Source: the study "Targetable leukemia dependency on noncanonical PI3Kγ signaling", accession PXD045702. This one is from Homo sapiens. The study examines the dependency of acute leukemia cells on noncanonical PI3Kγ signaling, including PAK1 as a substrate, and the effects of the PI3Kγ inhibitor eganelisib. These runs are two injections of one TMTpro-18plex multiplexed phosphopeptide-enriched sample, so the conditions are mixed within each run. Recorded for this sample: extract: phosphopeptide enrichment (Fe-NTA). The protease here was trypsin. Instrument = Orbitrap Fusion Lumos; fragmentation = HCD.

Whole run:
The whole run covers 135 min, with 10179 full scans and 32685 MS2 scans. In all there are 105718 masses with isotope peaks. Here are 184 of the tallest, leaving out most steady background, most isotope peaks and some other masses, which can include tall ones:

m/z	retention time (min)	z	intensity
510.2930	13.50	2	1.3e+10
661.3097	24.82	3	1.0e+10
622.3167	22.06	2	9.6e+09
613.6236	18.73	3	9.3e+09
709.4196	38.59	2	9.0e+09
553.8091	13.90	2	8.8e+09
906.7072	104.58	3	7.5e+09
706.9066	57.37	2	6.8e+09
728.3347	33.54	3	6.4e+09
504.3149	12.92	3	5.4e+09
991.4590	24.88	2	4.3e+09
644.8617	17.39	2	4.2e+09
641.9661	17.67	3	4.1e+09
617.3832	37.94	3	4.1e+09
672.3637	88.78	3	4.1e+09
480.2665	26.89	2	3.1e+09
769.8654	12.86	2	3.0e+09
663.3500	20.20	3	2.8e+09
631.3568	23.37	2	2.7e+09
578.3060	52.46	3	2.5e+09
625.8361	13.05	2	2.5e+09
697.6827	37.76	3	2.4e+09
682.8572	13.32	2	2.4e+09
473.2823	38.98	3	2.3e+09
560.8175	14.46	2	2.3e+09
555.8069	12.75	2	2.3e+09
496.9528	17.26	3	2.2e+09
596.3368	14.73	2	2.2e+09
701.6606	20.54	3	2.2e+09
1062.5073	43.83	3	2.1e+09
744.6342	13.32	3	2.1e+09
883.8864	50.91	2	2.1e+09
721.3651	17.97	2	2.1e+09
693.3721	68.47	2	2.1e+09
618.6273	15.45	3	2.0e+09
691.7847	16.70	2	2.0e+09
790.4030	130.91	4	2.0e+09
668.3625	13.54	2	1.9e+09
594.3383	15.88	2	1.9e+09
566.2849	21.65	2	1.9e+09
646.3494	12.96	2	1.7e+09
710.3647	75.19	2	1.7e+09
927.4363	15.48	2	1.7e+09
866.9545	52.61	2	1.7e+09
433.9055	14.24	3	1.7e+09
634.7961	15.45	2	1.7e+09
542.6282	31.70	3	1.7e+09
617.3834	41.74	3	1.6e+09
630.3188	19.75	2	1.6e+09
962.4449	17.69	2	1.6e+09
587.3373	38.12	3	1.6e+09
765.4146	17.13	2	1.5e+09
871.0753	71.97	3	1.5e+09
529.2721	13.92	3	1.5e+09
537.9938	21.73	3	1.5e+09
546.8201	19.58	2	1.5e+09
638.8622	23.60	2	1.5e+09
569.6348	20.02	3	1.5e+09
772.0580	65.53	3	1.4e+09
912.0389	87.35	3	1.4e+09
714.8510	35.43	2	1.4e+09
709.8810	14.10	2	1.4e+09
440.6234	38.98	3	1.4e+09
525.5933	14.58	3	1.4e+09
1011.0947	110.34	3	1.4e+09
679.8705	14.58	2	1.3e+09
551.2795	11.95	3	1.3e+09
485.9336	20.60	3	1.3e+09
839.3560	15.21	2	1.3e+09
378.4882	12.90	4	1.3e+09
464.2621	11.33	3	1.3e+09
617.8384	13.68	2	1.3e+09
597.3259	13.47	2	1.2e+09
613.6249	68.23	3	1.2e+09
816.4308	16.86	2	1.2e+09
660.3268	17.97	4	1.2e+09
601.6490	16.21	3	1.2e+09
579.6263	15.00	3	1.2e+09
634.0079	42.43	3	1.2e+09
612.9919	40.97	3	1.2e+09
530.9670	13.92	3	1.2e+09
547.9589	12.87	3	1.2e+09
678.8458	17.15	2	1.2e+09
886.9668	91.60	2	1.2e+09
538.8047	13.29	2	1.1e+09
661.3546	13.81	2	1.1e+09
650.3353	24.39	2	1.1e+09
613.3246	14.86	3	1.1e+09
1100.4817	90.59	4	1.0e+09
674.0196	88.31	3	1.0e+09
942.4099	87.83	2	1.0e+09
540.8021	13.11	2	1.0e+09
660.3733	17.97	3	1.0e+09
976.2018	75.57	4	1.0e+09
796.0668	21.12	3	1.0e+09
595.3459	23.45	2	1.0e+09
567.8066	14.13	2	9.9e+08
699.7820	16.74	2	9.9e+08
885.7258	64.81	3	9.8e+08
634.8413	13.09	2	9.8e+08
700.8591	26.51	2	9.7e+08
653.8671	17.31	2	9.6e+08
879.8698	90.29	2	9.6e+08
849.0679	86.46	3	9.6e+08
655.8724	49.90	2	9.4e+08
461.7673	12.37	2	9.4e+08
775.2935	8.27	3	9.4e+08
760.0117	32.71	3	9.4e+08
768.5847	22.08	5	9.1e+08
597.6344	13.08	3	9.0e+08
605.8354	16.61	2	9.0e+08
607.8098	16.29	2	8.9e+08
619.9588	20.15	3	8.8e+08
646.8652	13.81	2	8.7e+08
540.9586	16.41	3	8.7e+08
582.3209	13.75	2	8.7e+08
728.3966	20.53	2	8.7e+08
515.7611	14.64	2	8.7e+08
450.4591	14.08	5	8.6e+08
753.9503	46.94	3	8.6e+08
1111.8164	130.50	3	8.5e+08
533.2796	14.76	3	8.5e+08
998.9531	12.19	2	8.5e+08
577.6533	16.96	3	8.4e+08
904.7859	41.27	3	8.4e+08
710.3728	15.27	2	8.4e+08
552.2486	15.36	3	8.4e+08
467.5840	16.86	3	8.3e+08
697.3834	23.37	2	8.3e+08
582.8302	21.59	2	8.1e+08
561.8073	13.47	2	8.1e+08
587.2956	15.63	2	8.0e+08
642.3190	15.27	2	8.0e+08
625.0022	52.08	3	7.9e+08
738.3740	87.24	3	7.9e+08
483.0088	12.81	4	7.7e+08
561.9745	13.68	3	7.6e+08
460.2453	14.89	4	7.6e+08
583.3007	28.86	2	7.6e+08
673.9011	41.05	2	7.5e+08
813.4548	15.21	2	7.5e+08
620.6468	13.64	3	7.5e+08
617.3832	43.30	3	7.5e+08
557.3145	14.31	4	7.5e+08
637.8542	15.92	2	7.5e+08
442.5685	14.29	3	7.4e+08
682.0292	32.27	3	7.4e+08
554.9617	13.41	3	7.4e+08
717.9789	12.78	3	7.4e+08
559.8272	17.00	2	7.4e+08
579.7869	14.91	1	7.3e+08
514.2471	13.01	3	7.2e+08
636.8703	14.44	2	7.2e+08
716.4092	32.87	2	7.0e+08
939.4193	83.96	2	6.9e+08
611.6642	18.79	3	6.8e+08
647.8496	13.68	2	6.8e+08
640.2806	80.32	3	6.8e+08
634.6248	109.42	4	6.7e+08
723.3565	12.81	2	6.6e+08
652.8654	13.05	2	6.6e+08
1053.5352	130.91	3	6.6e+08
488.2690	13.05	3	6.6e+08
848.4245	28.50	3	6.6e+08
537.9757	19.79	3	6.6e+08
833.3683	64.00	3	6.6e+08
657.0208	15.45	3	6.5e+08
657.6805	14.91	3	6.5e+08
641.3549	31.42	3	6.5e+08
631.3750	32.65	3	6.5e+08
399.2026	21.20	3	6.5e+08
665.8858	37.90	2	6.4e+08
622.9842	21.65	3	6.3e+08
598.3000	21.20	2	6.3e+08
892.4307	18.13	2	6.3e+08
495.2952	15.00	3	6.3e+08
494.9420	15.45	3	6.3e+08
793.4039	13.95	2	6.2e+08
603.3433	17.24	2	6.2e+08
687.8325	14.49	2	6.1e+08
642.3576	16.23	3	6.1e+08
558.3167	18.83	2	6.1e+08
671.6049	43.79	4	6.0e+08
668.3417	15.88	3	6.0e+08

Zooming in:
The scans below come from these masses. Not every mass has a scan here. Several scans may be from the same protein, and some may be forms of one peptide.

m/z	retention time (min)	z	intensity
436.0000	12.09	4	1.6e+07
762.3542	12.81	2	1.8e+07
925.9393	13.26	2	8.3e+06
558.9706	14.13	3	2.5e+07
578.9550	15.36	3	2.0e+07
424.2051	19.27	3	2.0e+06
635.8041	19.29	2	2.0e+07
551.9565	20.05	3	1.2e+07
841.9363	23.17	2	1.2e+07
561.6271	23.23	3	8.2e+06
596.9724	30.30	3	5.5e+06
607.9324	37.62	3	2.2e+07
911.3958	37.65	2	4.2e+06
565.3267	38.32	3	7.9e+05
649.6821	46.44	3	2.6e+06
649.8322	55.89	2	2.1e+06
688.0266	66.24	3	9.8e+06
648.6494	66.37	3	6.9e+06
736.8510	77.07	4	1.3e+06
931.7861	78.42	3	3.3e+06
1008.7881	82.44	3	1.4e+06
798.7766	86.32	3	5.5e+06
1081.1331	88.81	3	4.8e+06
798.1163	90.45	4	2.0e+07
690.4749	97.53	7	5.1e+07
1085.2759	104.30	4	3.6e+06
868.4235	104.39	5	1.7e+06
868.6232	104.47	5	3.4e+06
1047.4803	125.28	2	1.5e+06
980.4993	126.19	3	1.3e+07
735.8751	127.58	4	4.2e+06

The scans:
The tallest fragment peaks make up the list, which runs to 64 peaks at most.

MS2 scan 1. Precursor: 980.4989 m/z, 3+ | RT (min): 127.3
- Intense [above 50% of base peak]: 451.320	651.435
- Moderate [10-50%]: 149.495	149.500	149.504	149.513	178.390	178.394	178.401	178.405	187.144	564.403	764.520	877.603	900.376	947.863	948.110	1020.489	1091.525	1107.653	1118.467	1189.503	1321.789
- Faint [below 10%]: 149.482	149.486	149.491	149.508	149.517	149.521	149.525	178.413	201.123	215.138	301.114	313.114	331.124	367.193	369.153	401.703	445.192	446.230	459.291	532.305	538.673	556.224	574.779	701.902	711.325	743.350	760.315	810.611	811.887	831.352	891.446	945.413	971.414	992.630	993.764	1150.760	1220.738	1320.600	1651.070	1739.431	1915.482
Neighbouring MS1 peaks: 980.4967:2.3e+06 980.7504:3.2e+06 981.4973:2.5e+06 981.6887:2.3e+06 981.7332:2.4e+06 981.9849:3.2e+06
Peak annotations: [(187.144, "TL-CO internal"), (201.123, "TV internal"), (215.138, "TL internal"), (301.114, "AGGD internal"), (331.124, "GGDT internal"), (445.192, "TLDD internal"), (451.320, "y1"), (532.305, "b3-H3PO4"), (564.403, "y2"), (651.435, "y3"), (764.520, "y4"), (831.352, "b5"), (877.603, "y5"), (891.446, "b7-H3PO4"), (900.376, "b6-H2O"), (971.414, "b7-H2O"), (992.630, "y6"), (1020.489, "b8-H3PO4"), (1091.525, "b9-H3PO4"), (1107.653, "y7"), (1118.467, "b8"), (1189.503, "b9"), (1220.738, "y8"), (1320.600, "b12-H3PO4"), (1321.789, "y9")]
Likeliest peptide: [TMTpro]-SAS[Phospho]SNSAEAGGDTVTLDDILSLK[TMTpro] (prob. 55%); else [TMTpro]-S[Phospho]ASSNSAEAGGDTVTLDDILSLK[TMTpro] (prob. 25%); else [TMTpro]-SASS[Phospho]NSAEAGGDTVTLDDILSLK[TMTpro] (prob. 15%)

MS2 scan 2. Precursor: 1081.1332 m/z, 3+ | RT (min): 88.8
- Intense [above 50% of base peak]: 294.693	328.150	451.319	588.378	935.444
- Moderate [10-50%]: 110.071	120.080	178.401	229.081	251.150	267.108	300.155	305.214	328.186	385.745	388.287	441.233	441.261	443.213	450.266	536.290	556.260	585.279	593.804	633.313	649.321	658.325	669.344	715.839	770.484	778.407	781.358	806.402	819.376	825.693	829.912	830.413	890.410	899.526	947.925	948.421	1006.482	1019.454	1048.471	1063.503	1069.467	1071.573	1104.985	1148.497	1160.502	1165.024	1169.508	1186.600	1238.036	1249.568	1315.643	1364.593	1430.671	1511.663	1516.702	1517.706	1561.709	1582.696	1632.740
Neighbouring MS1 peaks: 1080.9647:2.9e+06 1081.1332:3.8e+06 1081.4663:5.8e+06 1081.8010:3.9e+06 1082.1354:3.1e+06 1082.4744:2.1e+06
Peak annotations: [(110.071, "immonium H"), (120.080, "immonium F"), (229.081, "b2"), (251.150, "LH internal"), (267.108, "HE internal"), (294.693, "y2++"), (300.155, "a3"), (305.214, "tag ion"), (328.150, "b3"), (328.186, "DVL internal"), (385.745, "y4-H3PO4++"), (441.233, "b4"), (443.213, "DVLD internal"), (450.266, "y5-H3PO4++"), (451.319, "y1"), (536.290, "y7-H3PO4++"), (556.260, "b5"), (585.279, "y7++"), (588.378, "y2"), (593.804, "y8-H3PO4++"), (658.325, "y9-H3PO4++"), (669.344, "b6"), (715.839, "y10-H3PO4++"), (770.484, "y4-H3PO4"), (778.407, "a7"), (781.358, "y11-H3PO4++"), (806.402, "b7"), (890.410, "y13-H3PO4++"), (899.526, "y5-H3PO4"), (935.444, "b8"), (947.925, "y14-H3PO4++"), (948.421, "y14-H3PO4++ M+1"), (1006.482, "b9"), (1048.471, "precursor-H3PO4+++"), (1063.503, "b10"), (1069.467, "y17-H3PO4++"), (1071.573, "y7-H3PO4"), (1104.985, "y18-H3PO4++"), (1169.508, "y19-H3PO4++"), (1186.600, "y8-H3PO4"), (1238.036, "y20-H3PO4++"), (1249.568, "b12"), (1315.643, "y9-H3PO4"), (1364.593, "b13"), (1430.671, "y10-H3PO4"), (1511.663, "b14"), (1561.709, "y11-H3PO4"), (1582.696, "b15"), (1632.740, "y12-H3PO4")]
Likeliest peptide: [Acetyl]-ADVLDLHEAGGEDFAMDEDGDES[Phospho]IHK[TMTpro] (prob. 99%)

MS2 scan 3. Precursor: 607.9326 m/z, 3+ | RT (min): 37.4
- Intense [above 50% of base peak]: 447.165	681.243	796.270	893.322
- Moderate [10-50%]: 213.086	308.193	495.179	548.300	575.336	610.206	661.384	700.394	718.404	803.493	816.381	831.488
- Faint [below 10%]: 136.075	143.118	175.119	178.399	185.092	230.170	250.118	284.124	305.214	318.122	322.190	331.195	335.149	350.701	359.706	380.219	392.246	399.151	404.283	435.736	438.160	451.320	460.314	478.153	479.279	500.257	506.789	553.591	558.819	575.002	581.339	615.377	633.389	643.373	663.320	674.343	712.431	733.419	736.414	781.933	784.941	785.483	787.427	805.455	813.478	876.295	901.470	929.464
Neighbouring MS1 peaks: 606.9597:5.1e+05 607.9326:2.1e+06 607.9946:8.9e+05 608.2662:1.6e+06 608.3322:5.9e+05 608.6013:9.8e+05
Peak annotations: [(175.119, "y1"), (185.092, "PD-CO internal"), (213.086, "PD internal"), (284.124, "PDA internal"), (305.214, "tag ion"), (318.122, "y2-NH3"), (335.149, "y2"), (392.246, "b1"), (399.151, "PDAD internal"), (438.160, "y7-H2O++"), (447.165, "y7++"), (478.153, "y3-NH3"), (479.279, "b2"), (495.179, "y3"), (548.300, "b3-H3PO4"), (610.206, "y4"), (661.384, "b4-H3PO4"), (681.243, "y5"), (718.404, "b5-H3PO4"), (796.270, "y6"), (816.381, "b5"), (831.488, "b6-H3PO4"), (876.295, "y7-NH3"), (893.322, "y7"), (901.470, "a6"), (929.464, "b6")]
Likeliest peptide: [TMTpro]-SSS[Phospho]LGIPDADC[Carbamidomethyl]C[Carbamidomethyl]R (prob. 95%)

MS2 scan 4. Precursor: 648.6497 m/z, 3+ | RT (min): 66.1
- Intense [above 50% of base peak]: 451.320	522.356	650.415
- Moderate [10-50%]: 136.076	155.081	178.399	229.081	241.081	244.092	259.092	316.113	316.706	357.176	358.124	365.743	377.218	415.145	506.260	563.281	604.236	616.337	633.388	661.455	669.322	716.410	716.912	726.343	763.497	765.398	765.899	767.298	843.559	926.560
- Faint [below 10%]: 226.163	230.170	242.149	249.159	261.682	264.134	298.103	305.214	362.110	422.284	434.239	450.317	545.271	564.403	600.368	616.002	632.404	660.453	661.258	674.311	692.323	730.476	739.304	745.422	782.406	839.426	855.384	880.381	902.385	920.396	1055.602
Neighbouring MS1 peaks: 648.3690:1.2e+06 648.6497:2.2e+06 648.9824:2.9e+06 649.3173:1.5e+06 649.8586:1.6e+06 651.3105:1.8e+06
Peak annotations: [(136.076, "immonium Y"), (155.081, "GP internal"), (226.163, "y1++"), (229.081, "b2"), (241.081, "EE-H2O internal"), (242.149, "IQ internal"), (259.092, "EE internal"), (261.682, "y2++"), (298.103, "EEG-H2O internal"), (305.214, "tag ion"), (316.113, "EEG internal"), (358.124, "b3"), (362.110, "PPS[Phospho] internal"), (415.145, "b4"), (451.320, "y1"), (522.356, "y2"), (604.236, "PPS[Phospho]LE internal"), (632.404, "y3-H2O"), (633.388, "y3-NH3"), (650.415, "y3"), (716.410, "y10-H3PO4++"), (716.912, "y10-H3PO4++ M+1"), (763.497, "y4"), (765.398, "y10++"), (765.899, "y10++ M+1"), (767.298, "PPS[Phospho]LEY internal"), (920.396, "b9-H3PO4"), (926.560, "y5"), (1055.602, "y6")]
Likeliest peptide: [Acetyl]-GEEGPPS[Phospho]LEYIQAK[TMTpro] (prob. 99%)

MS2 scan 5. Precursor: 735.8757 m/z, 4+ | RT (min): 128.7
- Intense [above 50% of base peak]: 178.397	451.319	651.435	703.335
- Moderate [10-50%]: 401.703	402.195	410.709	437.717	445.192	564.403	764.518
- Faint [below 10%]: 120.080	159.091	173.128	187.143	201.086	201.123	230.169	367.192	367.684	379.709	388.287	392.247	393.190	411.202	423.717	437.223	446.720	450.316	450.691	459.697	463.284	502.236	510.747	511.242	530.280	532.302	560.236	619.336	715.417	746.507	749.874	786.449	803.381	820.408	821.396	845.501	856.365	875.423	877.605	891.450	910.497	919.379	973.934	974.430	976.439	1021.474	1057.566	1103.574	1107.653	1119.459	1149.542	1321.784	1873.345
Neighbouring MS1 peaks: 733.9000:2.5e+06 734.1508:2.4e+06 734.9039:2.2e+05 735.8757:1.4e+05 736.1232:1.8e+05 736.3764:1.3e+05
Peak annotations: [(173.128, "TV-CO internal"), (201.086, "AE internal"), (201.123, "TV internal"), (392.247, "b1"), (445.192, "TLDD internal"), (451.319, "y1"), (463.284, "b2"), (532.302, "b3-H3PO4"), (564.403, "y2"), (619.336, "b4-H3PO4"), (651.435, "y3"), (746.507, "y4-H2O"), (764.518, "y4"), (820.408, "b6-H3PO4"), (877.605, "y5"), (891.450, "b7-H3PO4"), (1103.574, "y19-NH3++"), (1107.653, "y7"), (1321.784, "y9")]
Likeliest peptide: [TMTpro]-SAS[Phospho]SNSAEAGGDTVTLDDILSLK[TMTpro] selected as M+1 (prob. 60%); else [TMTpro]-SAS[Phospho]SN[Deamidated]SAEAGGDTVTLDDILSLK[TMTpro] (prob. 20%); else [TMTpro]-SASS[Phospho]NSAEAGGDTVTLDDILSLK[TMTpro] selected as M+1 (prob. 20%)

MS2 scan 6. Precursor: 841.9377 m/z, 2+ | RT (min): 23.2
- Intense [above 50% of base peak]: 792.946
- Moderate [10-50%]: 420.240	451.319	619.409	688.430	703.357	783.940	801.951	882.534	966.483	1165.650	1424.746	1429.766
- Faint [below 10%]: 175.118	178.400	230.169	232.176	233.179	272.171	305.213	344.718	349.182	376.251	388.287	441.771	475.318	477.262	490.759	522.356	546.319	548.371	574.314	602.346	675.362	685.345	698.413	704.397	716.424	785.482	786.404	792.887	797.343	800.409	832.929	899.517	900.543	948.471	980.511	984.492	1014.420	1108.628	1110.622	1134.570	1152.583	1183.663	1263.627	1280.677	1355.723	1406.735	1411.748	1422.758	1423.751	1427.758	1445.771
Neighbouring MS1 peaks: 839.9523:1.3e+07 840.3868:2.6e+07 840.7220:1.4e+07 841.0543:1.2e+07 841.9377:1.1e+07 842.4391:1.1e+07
Peak annotations: [(305.213, "tag ion"), (420.240, "b1"), (441.771, "y6-H3PO4++"), (451.319, "y1"), (477.262, "b2"), (490.759, "y6++"), (522.356, "y2"), (546.319, "a3"), (574.314, "b3"), (619.409, "y3"), (675.362, "a4"), (685.345, "b4-H2O"), (688.430, "y4-H3PO4"), (703.357, "b4"), (785.482, "y5-H3PO4"), (786.404, "y4"), (792.946, "precursor-H3PO4++"), (800.409, "b5"), (832.929, "precursor-H2O++"), (882.534, "y6-H3PO4"), (966.483, "b7-H3PO4"), (980.511, "y6"), (1108.628, "y8-H3PO4"), (1134.570, "b9-H3PO4"), (1165.650, "y9-H3PO4"), (1263.627, "y9")]
Likeliest peptide: [TMTpro]-DGPEPPS[Phospho]PAK[TMTpro] (prob. 99%)

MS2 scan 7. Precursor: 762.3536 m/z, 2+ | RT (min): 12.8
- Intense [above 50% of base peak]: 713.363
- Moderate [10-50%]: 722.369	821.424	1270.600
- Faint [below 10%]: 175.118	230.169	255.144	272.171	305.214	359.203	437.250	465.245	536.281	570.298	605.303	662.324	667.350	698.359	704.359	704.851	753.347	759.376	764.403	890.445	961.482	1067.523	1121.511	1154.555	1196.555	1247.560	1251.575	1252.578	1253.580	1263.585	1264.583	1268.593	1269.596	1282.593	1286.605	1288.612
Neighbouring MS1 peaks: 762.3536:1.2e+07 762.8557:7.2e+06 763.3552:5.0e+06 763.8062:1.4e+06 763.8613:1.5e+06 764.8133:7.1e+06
Peak annotations: [(175.118, "y1"), (255.144, "y2-NH3"), (272.171, "y2"), (305.214, "tag ion"), (359.203, "y3"), (437.250, "a1"), (465.245, "b1"), (536.281, "b2"), (570.298, "y5"), (605.303, "b3-H3PO4"), (662.324, "b4-H3PO4"), (667.350, "y6"), (713.363, "precursor-H3PO4++"), (753.347, "precursor-H2O++"), (759.376, "b5-H3PO4"), (764.403, "y7"), (821.424, "y8"), (890.445, "y9-H3PO4"), (961.482, "y10-H3PO4"), (1067.523, "b8-H3PO4"), (1154.555, "b9-H3PO4")]
Likeliest peptide: [TMTpro]-C[Carbamidomethyl]AS[Phospho]GPPPNSPR (prob. 99%)

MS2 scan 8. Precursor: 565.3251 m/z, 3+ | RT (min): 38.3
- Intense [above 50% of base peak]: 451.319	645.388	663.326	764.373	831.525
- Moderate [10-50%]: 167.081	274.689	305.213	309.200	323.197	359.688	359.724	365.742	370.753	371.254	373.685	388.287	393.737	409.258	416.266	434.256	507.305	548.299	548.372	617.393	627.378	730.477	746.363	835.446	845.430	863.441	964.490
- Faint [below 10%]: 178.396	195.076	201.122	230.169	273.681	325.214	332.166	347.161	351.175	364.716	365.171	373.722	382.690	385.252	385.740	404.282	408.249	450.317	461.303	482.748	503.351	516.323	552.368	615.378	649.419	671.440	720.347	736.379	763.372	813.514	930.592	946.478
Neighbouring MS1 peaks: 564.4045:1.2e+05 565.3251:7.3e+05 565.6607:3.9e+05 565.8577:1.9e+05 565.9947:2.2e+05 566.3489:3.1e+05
Peak annotations: [(167.081, "S[Dehydrated]P internal"), (201.122, "TV internal"), (274.689, "y2++"), (305.213, "tag ion"), (309.200, "y3++"), (365.742, "y4++"), (416.266, "y5++"), (434.256, "b1"), (451.319, "y1"), (516.323, "y7++"), (548.299, "b2"), (548.372, "y2"), (617.393, "y3"), (663.326, "b3"), (730.477, "y4"), (736.379, "a4"), (746.363, "b4-H2O"), (764.373, "b4"), (813.514, "y5-H2O"), (831.525, "y5"), (835.446, "a5"), (845.430, "b5-H2O"), (863.441, "b5"), (930.592, "y6"), (946.478, "b6-H2O"), (964.490, "b6")]
Likeliest peptide: [TMTpro]-ENDTVTIS[Dehydrated]PK[TMTpro] (prob. 90%)

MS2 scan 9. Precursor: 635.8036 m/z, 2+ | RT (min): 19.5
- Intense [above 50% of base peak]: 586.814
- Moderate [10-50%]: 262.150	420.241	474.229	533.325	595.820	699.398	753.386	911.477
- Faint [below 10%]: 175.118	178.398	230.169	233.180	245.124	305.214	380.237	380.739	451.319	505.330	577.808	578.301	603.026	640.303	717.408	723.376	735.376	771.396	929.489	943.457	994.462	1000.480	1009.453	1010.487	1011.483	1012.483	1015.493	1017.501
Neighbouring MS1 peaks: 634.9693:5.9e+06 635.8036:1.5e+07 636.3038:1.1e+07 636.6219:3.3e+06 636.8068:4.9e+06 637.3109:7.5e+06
Peak annotations: [(175.118, "y1"), (245.124, "y2-NH3"), (262.150, "y2"), (305.214, "tag ion"), (420.241, "b1"), (474.229, "y4"), (505.330, "a2"), (533.325, "b2"), (586.814, "precursor-H3PO4++"), (640.303, "y6-H3PO4"), (699.398, "b4-H3PO4"), (753.386, "y7-H3PO4"), (911.477, "b6-H3PO4"), (1009.453, "b6")]
Likeliest peptide: [TMTpro]-DLPS[Phospho]PDSR (prob. 99%)

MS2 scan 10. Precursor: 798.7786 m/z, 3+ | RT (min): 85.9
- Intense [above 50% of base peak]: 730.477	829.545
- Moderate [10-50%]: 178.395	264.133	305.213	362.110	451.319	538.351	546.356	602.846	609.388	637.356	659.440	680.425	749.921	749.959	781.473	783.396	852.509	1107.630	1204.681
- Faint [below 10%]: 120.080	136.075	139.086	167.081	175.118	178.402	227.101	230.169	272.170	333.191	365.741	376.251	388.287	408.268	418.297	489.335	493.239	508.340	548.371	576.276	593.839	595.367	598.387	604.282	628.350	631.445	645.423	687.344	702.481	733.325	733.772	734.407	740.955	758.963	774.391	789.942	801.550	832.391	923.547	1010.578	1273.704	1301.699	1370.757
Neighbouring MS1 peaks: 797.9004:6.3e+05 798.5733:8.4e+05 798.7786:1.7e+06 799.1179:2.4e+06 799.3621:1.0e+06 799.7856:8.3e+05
Peak annotations: [(305.213, "tag ion"), (362.110, "PPS[Phospho] internal"), (376.251, "b1"), (451.319, "y1"), (489.335, "b2"), (538.351, "y2"), (546.356, "b3"), (593.839, "y10-H2O++"), (602.846, "y10++"), (609.388, "y3"), (631.445, "a4"), (637.356, "y11-H3PO4++"), (659.440, "b4"), (680.425, "y4"), (702.481, "a5"), (730.477, "b5"), (734.407, "y13-H3PO4++"), (774.391, "y13-H2O++"), (781.473, "y5"), (783.396, "y13++"), (801.550, "a6"), (829.545, "b6"), (852.509, "y6"), (923.547, "y7"), (1010.578, "y8"), (1107.630, "y9"), (1204.681, "y10"), (1273.704, "y11-H3PO4"), (1370.757, "y12-H3PO4")]
Likeliest peptide: [TMTpro]-ALGLAVPPS[Phospho]PPSAATAASK[TMTpro] (prob. 99%)

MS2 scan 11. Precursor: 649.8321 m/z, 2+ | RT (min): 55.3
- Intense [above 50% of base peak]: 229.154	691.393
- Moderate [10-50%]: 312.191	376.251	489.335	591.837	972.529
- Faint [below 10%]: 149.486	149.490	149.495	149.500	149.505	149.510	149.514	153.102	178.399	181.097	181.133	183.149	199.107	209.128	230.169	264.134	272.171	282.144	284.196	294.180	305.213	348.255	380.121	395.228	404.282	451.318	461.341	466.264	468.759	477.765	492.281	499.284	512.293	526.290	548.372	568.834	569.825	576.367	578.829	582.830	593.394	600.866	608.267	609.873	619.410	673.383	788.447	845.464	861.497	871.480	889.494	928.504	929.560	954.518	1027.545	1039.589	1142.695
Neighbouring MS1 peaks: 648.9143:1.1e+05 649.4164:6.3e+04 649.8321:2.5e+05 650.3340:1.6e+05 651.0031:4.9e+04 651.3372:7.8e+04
Peak annotations: [(181.097, "PT-H2O internal"), (199.107, "PT internal"), (229.154, "y2"), (305.213, "tag ion"), (312.191, "y3-H3PO4"), (348.255, "a1"), (376.251, "b1"), (380.121, "PTT[Phospho] internal"), (461.341, "a2"), (489.335, "b2"), (548.372, "a3"), (576.367, "b3"), (608.267, "y5"), (673.383, "b4-H2O"), (691.393, "b4"), (788.447, "b5"), (861.497, "a6"), (871.480, "b6-H2O"), (889.494, "b6"), (972.529, "b7-H3PO4")]
Likeliest peptide: [TMTpro]-ALSDPTT[Phospho]PL (prob. 99%)

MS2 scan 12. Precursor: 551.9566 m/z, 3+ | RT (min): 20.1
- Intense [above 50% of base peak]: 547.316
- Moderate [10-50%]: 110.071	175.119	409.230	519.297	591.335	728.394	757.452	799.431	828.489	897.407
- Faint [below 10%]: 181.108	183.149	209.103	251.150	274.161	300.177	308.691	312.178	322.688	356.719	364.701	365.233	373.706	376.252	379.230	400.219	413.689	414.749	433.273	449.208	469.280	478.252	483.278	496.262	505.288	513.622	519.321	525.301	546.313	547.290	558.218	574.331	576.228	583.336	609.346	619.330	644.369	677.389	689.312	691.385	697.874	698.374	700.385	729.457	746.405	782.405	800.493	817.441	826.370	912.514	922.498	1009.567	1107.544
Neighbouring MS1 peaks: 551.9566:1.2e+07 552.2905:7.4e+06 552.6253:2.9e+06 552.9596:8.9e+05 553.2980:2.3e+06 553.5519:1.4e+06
Peak annotations: [(110.071, "immonium H"), (175.119, "y1"), (181.108, "AH-CO internal"), (209.103, "AH internal"), (251.150, "HI internal"), (312.178, "y2"), (364.701, "y6-H3PO4++"), (376.252, "b1"), (400.219, "y7-H3PO4++"), (409.230, "y3"), (413.689, "y6++"), (433.273, "b2"), (449.208, "y7++"), (478.252, "y4-H3PO4"), (483.278, "b7++"), (505.288, "y9-H3PO4++"), (519.297, "precursor-H3PO4+++"), (519.321, "a3"), (547.316, "b3"), (558.218, "y4-H2O"), (574.331, "b9-H3PO4++"), (576.228, "y4"), (591.335, "y5-H3PO4"), (644.369, "b4"), (689.312, "y5"), (691.385, "b11-H3PO4++"), (728.394, "y6-H3PO4"), (729.457, "a5"), (757.452, "b5"), (799.431, "y7-H3PO4"), (800.493, "a6"), (826.370, "y6"), (828.489, "b6"), (897.407, "y7"), (912.514, "y8-H3PO4"), (1009.567, "y9-H3PO4"), (1107.544, "y9")]
Likeliest peptide: [TMTpro]-AGNPIAHIS[Phospho]PHR (prob. 99%)

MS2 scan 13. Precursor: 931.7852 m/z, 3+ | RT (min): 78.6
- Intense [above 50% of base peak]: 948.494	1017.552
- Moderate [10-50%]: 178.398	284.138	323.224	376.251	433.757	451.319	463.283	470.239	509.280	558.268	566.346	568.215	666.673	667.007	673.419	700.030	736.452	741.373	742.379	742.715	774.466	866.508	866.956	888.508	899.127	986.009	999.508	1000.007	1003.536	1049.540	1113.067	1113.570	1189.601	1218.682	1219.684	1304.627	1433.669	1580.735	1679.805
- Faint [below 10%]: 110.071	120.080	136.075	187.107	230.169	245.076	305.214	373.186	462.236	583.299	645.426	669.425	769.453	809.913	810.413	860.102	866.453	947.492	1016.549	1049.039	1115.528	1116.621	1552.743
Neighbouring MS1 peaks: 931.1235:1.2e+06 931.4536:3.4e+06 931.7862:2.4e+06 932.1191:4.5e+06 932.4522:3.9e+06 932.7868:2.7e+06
Peak annotations: none made
Likeliest peptide: no reliable match

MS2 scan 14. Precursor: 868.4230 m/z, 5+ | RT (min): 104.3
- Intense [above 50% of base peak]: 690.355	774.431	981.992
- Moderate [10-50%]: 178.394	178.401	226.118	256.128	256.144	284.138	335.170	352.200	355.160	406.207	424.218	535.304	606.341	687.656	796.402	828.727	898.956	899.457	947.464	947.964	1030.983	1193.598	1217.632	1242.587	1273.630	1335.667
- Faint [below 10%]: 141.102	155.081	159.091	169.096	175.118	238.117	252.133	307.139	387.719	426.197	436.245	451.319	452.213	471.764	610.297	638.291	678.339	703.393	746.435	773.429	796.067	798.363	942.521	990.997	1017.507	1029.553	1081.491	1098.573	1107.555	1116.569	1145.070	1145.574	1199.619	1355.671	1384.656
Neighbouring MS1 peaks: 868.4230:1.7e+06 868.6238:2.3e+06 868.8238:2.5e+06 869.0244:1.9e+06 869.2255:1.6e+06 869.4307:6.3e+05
Peak annotations: [(141.102, "AP-CO internal"), (155.081, "PG internal"), (159.091, "immonium W"), (169.096, "AP internal"), (175.118, "y1"), (226.118, "PQ internal"), (238.117, "PAS-H2O internal"), (252.133, "PGP internal"), (256.128, "PAS internal"), (256.144, "PW-CO internal"), (284.138, "PW internal"), (355.160, "PQE internal"), (424.218, "PAPAS internal"), (452.213, "PQEP internal"), (535.304, "b2"), (606.341, "b3"), (638.291, "PQEPW internal"), (678.339, "y12++"), (687.656, "y18+++"), (690.355, "y6"), (703.393, "b4"), (746.435, "a5"), (774.431, "b5"), (828.727, "y23+++"), (898.956, "y16++"), (899.457, "y16++ M+1"), (942.521, "b7"), (981.992, "y18-H3PO4++"), (1017.507, "y19-H3PO4++"), (1029.553, "b8"), (1030.983, "y18++"), (1098.573, "b9-H2O"), (1145.070, "y22-H3PO4++"), (1145.574, "y22-H3PO4++ M+1"), (1193.598, "y23-H3PO4++"), (1199.619, "b10-H2O"), (1217.632, "b10"), (1242.587, "y23++"), (1355.671, "y12")]
Likeliest peptide: [TMTpro]-TEAPAPASSTPQEPWPGPTAPS[Phospho]PTSRPPWAVDPAFAER (prob. 90%)

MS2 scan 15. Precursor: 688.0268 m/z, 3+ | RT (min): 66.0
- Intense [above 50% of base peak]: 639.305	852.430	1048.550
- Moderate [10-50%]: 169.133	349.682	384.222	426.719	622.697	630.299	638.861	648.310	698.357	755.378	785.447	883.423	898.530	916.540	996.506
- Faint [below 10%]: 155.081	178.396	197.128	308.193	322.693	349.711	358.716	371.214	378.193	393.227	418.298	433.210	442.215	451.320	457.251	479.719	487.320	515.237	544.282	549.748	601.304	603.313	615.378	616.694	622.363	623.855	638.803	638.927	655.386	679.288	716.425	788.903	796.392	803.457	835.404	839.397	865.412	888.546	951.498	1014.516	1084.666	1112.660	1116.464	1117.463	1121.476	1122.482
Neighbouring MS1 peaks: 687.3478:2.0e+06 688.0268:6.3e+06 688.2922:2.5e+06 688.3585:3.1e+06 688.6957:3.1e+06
Peak annotations: [(155.081, "PG internal"), (169.133, "PV-CO internal"), (197.128, "PV internal"), (349.682, "y7++"), (378.193, "y8++"), (418.298, "b1"), (426.719, "y9++"), (457.251, "y4"), (487.320, "b2-H3PO4"), (544.282, "y5"), (601.304, "y6"), (615.378, "b3-H3PO4"), (698.357, "y7"), (716.425, "b4-H3PO4"), (755.378, "y8"), (796.392, "b4-H2O"), (803.457, "b5-H3PO4"), (835.404, "y9-NH3"), (852.430, "y9"), (883.423, "b5-H2O"), (916.540, "b6-H3PO4"), (951.498, "y10"), (996.506, "b6-H2O"), (1014.516, "b6"), (1048.550, "y11"), (1112.660, "b8-H3PO4")]
Likeliest peptide: [TMTpro]-IS[Phospho]QTSLPVPGPGSGPQR (prob. 99%)

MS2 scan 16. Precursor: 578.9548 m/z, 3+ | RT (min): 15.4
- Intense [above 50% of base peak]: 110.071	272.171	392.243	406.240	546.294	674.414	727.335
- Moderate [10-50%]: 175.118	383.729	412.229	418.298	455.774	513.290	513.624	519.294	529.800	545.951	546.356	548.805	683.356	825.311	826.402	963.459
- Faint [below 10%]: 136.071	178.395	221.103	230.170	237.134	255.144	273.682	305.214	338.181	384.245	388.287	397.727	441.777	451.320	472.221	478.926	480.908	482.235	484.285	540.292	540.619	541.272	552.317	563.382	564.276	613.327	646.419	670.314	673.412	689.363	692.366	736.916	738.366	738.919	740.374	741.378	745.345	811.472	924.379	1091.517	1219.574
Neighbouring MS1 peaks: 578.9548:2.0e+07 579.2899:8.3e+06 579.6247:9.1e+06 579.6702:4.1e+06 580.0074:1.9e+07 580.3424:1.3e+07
Peak annotations: [(110.071, "immonium H"), (175.118, "y1"), (237.134, "HV internal"), (255.144, "y2-NH3"), (272.171, "y2"), (305.214, "tag ion"), (397.727, "b4-NH3++"), (406.240, "b4++"), (412.229, "y4-H3PO4"), (418.298, "b1"), (455.774, "b5++"), (482.235, "y9-H3PO4++"), (484.285, "b6++"), (540.292, "b7-NH3++"), (541.272, "y5-H3PO4"), (546.294, "precursor-H3PO4+++"), (546.356, "b2"), (548.805, "b7++"), (613.327, "b8++"), (646.419, "a3"), (670.314, "y6-H3PO4"), (674.414, "b3"), (683.356, "b10-H3PO4++"), (727.335, "y7-H3PO4"), (811.472, "b4"), (825.311, "y7"), (826.402, "y8-H3PO4"), (924.379, "y8"), (963.459, "y9-H3PO4"), (1091.517, "y10-H3PO4"), (1219.574, "y11-H3PO4")]
Likeliest peptide: [TMTpro]-IQQHVGEEAS[Phospho]PR (prob. 99%)

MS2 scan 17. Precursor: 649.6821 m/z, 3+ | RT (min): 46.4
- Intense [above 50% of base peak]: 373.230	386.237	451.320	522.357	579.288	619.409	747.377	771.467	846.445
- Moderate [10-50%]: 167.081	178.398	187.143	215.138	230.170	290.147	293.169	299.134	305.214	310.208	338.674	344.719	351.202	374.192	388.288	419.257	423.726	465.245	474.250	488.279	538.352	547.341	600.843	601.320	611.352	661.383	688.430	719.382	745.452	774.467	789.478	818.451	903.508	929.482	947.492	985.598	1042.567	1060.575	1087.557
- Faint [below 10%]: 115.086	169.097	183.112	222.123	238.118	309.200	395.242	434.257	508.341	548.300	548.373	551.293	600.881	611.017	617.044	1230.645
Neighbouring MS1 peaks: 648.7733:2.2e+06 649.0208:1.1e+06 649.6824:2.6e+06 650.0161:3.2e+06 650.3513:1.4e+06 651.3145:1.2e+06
Peak annotations: [(169.097, "PA internal"), (187.143, "TL-CO internal"), (215.138, "TL internal"), (305.214, "tag ion"), (310.208, "y3++"), (344.719, "y4-H3PO4++"), (395.242, "y5-H3PO4++"), (419.257, "b1"), (451.320, "y1"), (522.357, "y2"), (551.293, "y7++"), (579.288, "b2"), (619.409, "y3"), (688.430, "y4-H3PO4"), (719.382, "a4"), (747.377, "b4"), (789.478, "y5-H3PO4"), (818.451, "a5"), (846.445, "b5"), (929.482, "b6-H2O"), (947.492, "b6"), (1042.567, "b7-H2O"), (1060.575, "b7"), (1230.645, "b9-H3PO4")]
Likeliest peptide: [TMTpro]-NC[Carbamidomethyl]PAVTLTS[Phospho]PAK[TMTpro] (prob. 99%)

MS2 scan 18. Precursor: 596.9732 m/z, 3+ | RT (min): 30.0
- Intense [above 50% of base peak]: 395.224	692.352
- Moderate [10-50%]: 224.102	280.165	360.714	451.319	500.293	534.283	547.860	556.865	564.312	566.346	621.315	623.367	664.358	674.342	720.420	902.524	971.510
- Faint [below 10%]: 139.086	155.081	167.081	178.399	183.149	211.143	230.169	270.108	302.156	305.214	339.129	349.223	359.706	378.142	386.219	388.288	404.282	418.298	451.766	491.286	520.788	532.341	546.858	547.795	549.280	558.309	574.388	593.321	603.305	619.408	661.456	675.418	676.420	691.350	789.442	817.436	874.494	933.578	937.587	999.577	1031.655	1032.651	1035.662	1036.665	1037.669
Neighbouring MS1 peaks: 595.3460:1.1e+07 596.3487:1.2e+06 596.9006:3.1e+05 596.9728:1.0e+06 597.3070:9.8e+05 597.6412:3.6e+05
Peak annotations: [(155.081, "PG internal"), (183.149, "PL-CO internal"), (211.143, "PL internal"), (270.108, "PGD internal"), (305.214, "tag ion"), (360.714, "y4++"), (378.142, "PLS[Phospho] internal"), (395.224, "y5-H3PO4++"), (451.319, "y1"), (451.766, "y6-H3PO4++"), (500.293, "y7-H3PO4++"), (534.283, "b3"), (549.280, "y7++"), (564.312, "precursor-H3PO4+++"), (566.346, "y2"), (593.321, "a4"), (603.305, "b4-H2O"), (621.315, "b4"), (623.367, "y3"), (664.358, "a5"), (674.342, "b5-H2O"), (692.352, "b5"), (720.420, "y4"), (789.442, "y5-H3PO4"), (902.524, "y6-H3PO4"), (971.510, "b8-H3PO4"), (999.577, "y7-H3PO4")]
Likeliest peptide: [TMTpro]-GGDSAPLS[Phospho]PGDK[TMTpro] (prob. 99%)

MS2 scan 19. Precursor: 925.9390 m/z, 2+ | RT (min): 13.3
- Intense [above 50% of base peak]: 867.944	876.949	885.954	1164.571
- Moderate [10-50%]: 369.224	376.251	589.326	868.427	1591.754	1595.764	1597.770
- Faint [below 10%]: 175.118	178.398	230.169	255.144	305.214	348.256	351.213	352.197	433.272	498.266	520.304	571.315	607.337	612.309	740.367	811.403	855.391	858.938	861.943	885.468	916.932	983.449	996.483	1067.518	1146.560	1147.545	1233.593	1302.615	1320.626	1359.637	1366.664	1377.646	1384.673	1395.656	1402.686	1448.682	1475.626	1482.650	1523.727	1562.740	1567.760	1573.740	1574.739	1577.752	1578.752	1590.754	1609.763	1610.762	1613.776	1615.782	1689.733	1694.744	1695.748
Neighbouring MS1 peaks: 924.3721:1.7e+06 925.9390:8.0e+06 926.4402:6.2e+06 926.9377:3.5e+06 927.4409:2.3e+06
Peak annotations: [(175.118, "y1"), (255.144, "y2-NH3"), (305.214, "tag ion"), (348.256, "a1"), (351.213, "y3-H2O"), (352.197, "y3-NH3"), (369.224, "y3"), (376.251, "b1"), (433.272, "b2"), (498.266, "y4"), (520.304, "b3"), (589.326, "b4-H3PO4"), (612.309, "y5"), (740.367, "y6"), (811.403, "y7"), (855.391, "b6"), (868.427, "y8"), (876.949, "precursor-H3PO4++"), (885.468, "b7-H3PO4"), (916.932, "precursor-H2O++"), (983.449, "b7"), (996.483, "y9"), (1067.518, "y10"), (1146.560, "y11-H2O"), (1147.545, "y11-NH3"), (1164.571, "y11"), (1233.593, "y12-H3PO4"), (1320.626, "y13-H3PO4"), (1377.646, "y14-H3PO4"), (1384.673, "b12-H3PO4"), (1475.626, "y14"), (1482.650, "b12")]
Likeliest peptide: [TMTpro]-AGSS[Phospho]PAQGAQNEPPR (prob. 99%)

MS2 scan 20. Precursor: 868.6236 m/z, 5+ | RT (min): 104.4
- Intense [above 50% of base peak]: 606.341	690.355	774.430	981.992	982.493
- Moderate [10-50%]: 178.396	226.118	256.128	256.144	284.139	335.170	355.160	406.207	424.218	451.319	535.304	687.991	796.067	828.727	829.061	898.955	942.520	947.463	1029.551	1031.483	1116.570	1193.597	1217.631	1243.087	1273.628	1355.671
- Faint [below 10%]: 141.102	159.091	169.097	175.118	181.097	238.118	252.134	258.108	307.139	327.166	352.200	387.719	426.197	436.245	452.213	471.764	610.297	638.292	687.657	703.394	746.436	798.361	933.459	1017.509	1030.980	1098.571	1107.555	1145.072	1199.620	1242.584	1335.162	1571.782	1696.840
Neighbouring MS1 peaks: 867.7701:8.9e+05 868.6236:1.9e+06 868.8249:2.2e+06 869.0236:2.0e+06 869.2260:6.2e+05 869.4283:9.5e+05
Peak annotations: [(141.102, "AP-CO internal"), (159.091, "immonium W"), (169.097, "AP internal"), (175.118, "y1"), (226.118, "PQ internal"), (238.118, "PAS-H2O internal"), (252.134, "PGP internal"), (256.128, "PAS internal"), (256.144, "PW-CO internal"), (258.108, "QE internal"), (284.139, "PW internal"), (327.166, "TPQ internal"), (355.160, "PQE internal"), (424.218, "PAPAS internal"), (452.213, "PQEP internal"), (535.304, "b2"), (606.341, "b3"), (638.292, "PQEPW internal"), (687.657, "y18+++"), (687.991, "y18+++ M+1"), (690.355, "y6"), (703.394, "b4"), (746.436, "a5"), (774.430, "b5"), (828.727, "y23+++"), (829.061, "y23+++ M+1"), (898.955, "y16++"), (933.459, "y17-H3PO4++"), (942.520, "b7"), (981.992, "y18-H3PO4++"), (982.493, "y18-H3PO4++ M+1"), (1017.509, "y19-H3PO4++"), (1029.551, "b8"), (1030.980, "y18++"), (1031.483, "y18++ M+1"), (1098.571, "b9-H2O"), (1145.072, "y22-H3PO4++"), (1193.597, "y23-H3PO4++"), (1199.620, "b10-H2O"), (1217.631, "b10"), (1242.584, "y23++"), (1243.087, "y23++ M+1"), (1335.162, "y25-H3PO4++"), (1355.671, "y12"), (1571.782, "b13")]
Likeliest peptide: [TMTpro]-TEAPAPASSTPQEPWPGPTAPS[Phospho]PTSRPPWAVDPAFAER selected as M+1 (prob. 90%)

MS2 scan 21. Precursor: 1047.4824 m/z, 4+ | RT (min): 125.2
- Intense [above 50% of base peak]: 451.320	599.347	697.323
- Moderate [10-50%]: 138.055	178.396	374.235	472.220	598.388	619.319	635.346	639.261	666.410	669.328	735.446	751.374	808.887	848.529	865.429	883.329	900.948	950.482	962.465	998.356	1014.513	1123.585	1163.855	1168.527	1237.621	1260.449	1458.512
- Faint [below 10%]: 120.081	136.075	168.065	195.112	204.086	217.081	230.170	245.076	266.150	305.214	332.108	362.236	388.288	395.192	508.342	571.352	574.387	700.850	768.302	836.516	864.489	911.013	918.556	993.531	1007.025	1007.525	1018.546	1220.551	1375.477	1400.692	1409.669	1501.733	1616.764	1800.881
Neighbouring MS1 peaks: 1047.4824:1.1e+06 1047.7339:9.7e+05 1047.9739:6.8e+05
Peak annotations: none made
Likeliest peptide: none found

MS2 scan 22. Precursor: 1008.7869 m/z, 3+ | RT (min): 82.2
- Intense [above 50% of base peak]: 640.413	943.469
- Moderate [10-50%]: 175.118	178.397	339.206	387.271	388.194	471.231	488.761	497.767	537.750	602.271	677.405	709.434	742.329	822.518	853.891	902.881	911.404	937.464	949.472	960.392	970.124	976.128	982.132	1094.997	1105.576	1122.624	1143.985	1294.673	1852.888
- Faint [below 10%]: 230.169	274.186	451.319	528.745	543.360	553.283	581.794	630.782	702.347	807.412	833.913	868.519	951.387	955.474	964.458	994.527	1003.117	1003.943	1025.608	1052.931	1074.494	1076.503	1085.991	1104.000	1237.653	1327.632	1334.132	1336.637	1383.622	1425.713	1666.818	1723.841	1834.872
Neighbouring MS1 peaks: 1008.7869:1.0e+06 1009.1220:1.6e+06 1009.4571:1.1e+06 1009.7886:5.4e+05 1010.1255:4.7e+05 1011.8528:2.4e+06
Peak annotations: [(175.118, "y1"), (274.186, "y2"), (339.206, "b3-H3PO4++"), (387.271, "y3"), (388.194, "b3++"), (471.231, "b5-H2O++"), (488.761, "b6-H3PO4++"), (528.745, "b6-H2O++"), (537.750, "b6++"), (543.360, "y5"), (581.794, "b8-H3PO4++"), (602.271, "b7++"), (630.782, "b8++"), (640.413, "y6"), (677.405, "b3-H3PO4"), (702.347, "b11-H3PO4++"), (709.434, "y7-H3PO4"), (742.329, "b11-H2O++"), (807.412, "y7"), (822.518, "y8-H3PO4"), (833.913, "y17-H3PO4++"), (853.891, "b14-H3PO4++"), (902.881, "b14++"), (911.404, "y18++"), (951.387, "b15-H2O++"), (960.392, "b15++"), (976.128, "precursor-H3PO4+++"), (1003.117, "precursor-NH3+++"), (1003.943, "b17-H3PO4++"), (1052.931, "b17++"), (1074.494, "b6"), (1076.503, "y22-H3PO4++"), (1105.576, "y10"), (1122.624, "y11-H3PO4"), (1143.985, "b19-H3PO4++"), (1237.653, "y12-H3PO4"), (1294.673, "y13-H3PO4"), (1425.713, "y14-H3PO4"), (1666.818, "y17-H3PO4"), (1723.841, "y18-H3PO4"), (1852.888, "y19-H3PO4")]
Likeliest peptide: [TMTpro]-FRS[Phospho]PSDEGPGSMGDDGQLS[Phospho]PGVLVR (prob. 99%)

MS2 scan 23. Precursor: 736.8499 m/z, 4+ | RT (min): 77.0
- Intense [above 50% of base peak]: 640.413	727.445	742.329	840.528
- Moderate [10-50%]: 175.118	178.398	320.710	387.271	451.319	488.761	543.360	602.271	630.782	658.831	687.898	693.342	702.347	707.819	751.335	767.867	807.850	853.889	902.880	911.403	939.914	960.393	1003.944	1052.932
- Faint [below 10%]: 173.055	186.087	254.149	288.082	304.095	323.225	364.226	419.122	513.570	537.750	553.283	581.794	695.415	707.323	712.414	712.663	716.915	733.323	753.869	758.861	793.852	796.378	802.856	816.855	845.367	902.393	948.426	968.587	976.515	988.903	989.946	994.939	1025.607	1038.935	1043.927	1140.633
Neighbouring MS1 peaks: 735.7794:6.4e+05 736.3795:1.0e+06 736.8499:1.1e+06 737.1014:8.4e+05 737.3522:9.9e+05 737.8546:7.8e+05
Compared with scan 22, the neutral mass is about 79.97 Da lighter. Recurring here: that scan's b8++, b14++, b15++, b17++, y1, y3, y5 and y6. Shifted by that mass: scan 22's y7 to 727.445, y10 to 1025.607.
Peak annotations: [(173.055, "GD internal"), (175.118, "y1"), (186.087, "GQ internal"), (254.149, "PGV internal"), (288.082, "GDD internal"), (304.095, "MGD internal"), (320.710, "y6++"), (364.226, "y7++"), (387.271, "y3"), (419.122, "MGDD internal"), (488.761, "b6-H3PO4++"), (537.750, "b6++"), (543.360, "y5"), (553.283, "b7-H3PO4++"), (581.794, "b8-H3PO4++"), (602.271, "b7++"), (630.782, "b8++"), (640.413, "y6"), (658.831, "b10-H3PO4++"), (695.415, "b3"), (702.347, "b11-H3PO4++"), (707.819, "b10++"), (727.445, "y7"), (742.329, "b11-H2O++"), (751.335, "b11++"), (767.867, "b12-H3PO4++"), (796.378, "b13-H3PO4++"), (807.850, "b12-H2O++"), (816.855, "b12++"), (840.528, "y8"), (845.367, "b13++"), (853.889, "b14-H3PO4++"), (902.880, "b14++"), (911.403, "b15-H3PO4++"), (939.914, "b16-H3PO4++"), (960.393, "b15++"), (968.587, "y9"), (976.515, "b6-H3PO4"), (988.903, "b16++"), (1003.944, "b17-H3PO4++"), (1025.607, "y10"), (1043.927, "b17-H2O++"), (1052.932, "b17++"), (1140.633, "y11")]
Likeliest peptide: [TMTpro]-FRSPS[Phospho]DEGPGSMGDDGQLSPGVLVR (prob. 75%); else [TMTpro]-FRS[Phospho]PSDEGPGSMGDDGQLSPGVLVR (prob. 25%)

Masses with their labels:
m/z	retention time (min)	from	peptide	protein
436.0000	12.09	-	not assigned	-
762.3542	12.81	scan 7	[TMTpro]-C[Carbamidomethyl]AS[Phospho]GPPPNSPR	MAP4K1
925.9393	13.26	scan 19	[TMTpro]-AGSS[Phospho]PAQGAQNEPPR	TCF20
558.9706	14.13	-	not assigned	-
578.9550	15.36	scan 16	[TMTpro]-IQQHVGEEAS[Phospho]PR	ARHGEF40
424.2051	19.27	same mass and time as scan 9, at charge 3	[TMTpro]-DLPS[Phospho]PDSR	TCF20
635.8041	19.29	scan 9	[TMTpro]-DLPS[Phospho]PDSR	TCF20
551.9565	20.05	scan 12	[TMTpro]-AGNPIAHIS[Phospho]PHR	MAP4K1
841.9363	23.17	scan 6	[TMTpro]-DGPEPPS[Phospho]PAK[TMTpro]	ZNF335
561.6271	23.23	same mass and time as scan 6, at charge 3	[TMTpro]-DGPEPPS[Phospho]PAK[TMTpro]	ZNF335
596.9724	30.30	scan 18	[TMTpro]-GGDSAPLS[Phospho]PGDK[TMTpro]	ARHGEF40
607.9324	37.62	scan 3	[TMTpro]-SSS[Phospho]LGIPDADC[Carbamidomethyl]C[Carbamidomethyl]R	MAP4K1
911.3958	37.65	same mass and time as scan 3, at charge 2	[TMTpro]-SSS[Phospho]LGIPDADC[Carbamidomethyl]C[Carbamidomethyl]R	MAP4K1
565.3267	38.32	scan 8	[TMTpro]-ENDTVTIS[Dehydrated]PK[TMTpro]	TCF20
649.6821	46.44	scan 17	[TMTpro]-NC[Carbamidomethyl]PAVTLTS[Phospho]PAK[TMTpro]	TCF20
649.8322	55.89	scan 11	[TMTpro]-ALSDPTT[Phospho]PL	ARHGEF40
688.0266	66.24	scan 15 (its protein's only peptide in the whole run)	[TMTpro]-IS[Phospho]QTSLPVPGPGSGPQR	RPS6KA1 (rests on one peptide)
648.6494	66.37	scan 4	[Acetyl]-GEEGPPS[Phospho]LEYIQAK[TMTpro]	MTMR4
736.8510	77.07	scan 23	[TMTpro]-FRSPS[Phospho]DEGPGSMGDDGQLSPGVLVR (site uncertain)	MAP4K1
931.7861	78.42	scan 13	not assigned	-
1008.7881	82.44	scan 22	[TMTpro]-FRS[Phospho]PSDEGPGSMGDDGQLS[Phospho]PGVLVR	MAP4K1
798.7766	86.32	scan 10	[TMTpro]-ALGLAVPPS[Phospho]PPSAATAASK[TMTpro]	ZNF335
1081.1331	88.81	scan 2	[Acetyl]-ADVLDLHEAGGEDFAMDEDGDES[Phospho]IHK[TMTpro]	RBM8A
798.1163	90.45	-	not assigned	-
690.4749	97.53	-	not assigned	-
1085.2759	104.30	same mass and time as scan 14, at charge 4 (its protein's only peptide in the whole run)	[TMTpro]-TEAPAPASSTPQEPWPGPTAPS[Phospho]PTSRPPWAVDPAFAER	PDLIM7 (rests on one peptide)
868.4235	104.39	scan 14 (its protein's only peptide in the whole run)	[TMTpro]-TEAPAPASSTPQEPWPGPTAPS[Phospho]PTSRPPWAVDPAFAER	PDLIM7 (rests on one peptide)
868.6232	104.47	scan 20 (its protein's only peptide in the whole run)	[TMTpro]-TEAPAPASSTPQEPWPGPTAPS[Phospho]PTSRPPWAVDPAFAER selected as M+1	PDLIM7 (rests on one peptide)
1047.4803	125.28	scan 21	not assigned	-
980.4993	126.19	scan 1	[TMTpro]-SAS[Phospho]SNSAEAGGDTVTLDDILSLK[TMTpro] (site uncertain)	TCF20
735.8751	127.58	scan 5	[TMTpro]-SAS[Phospho]SNSAEAGGDTVTLDDILSLK[TMTpro] selected as M+1 (modification uncertain)	TCF20

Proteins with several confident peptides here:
- Scans 1, 5, 8, 9, 17 and 19: 5 peptides of Transcription factor 20 (TCF20, Q9UGU0). These scans cover residues 556-570, 1319-1338, 1367-1389 and 1515-1524 of its 1960 residues.
- Scans 3, 7, 12, 22 and 23: 4 peptides of Mitogen-activated protein kinase kinase kinase kinase 1 (MAP4K1, Q92918). These scans cover residues 324-336, 403-438 and 578-589 of its 833 residues.
- Scans 6 and 10: 2 peptides of Zinc finger protein 335 (ZNF335, Q9H4Z2). These scans cover residues 970-979 and 999-1017 of its 1342 residues.
- Scans 11, 16 and 18: 3 peptides of Rho guanine nucleotide exchange factor 40 (ARHGEF40, Q8TER5). These scans cover residues 394-405, 952-963 and 1511-1519 of its 1519 residues.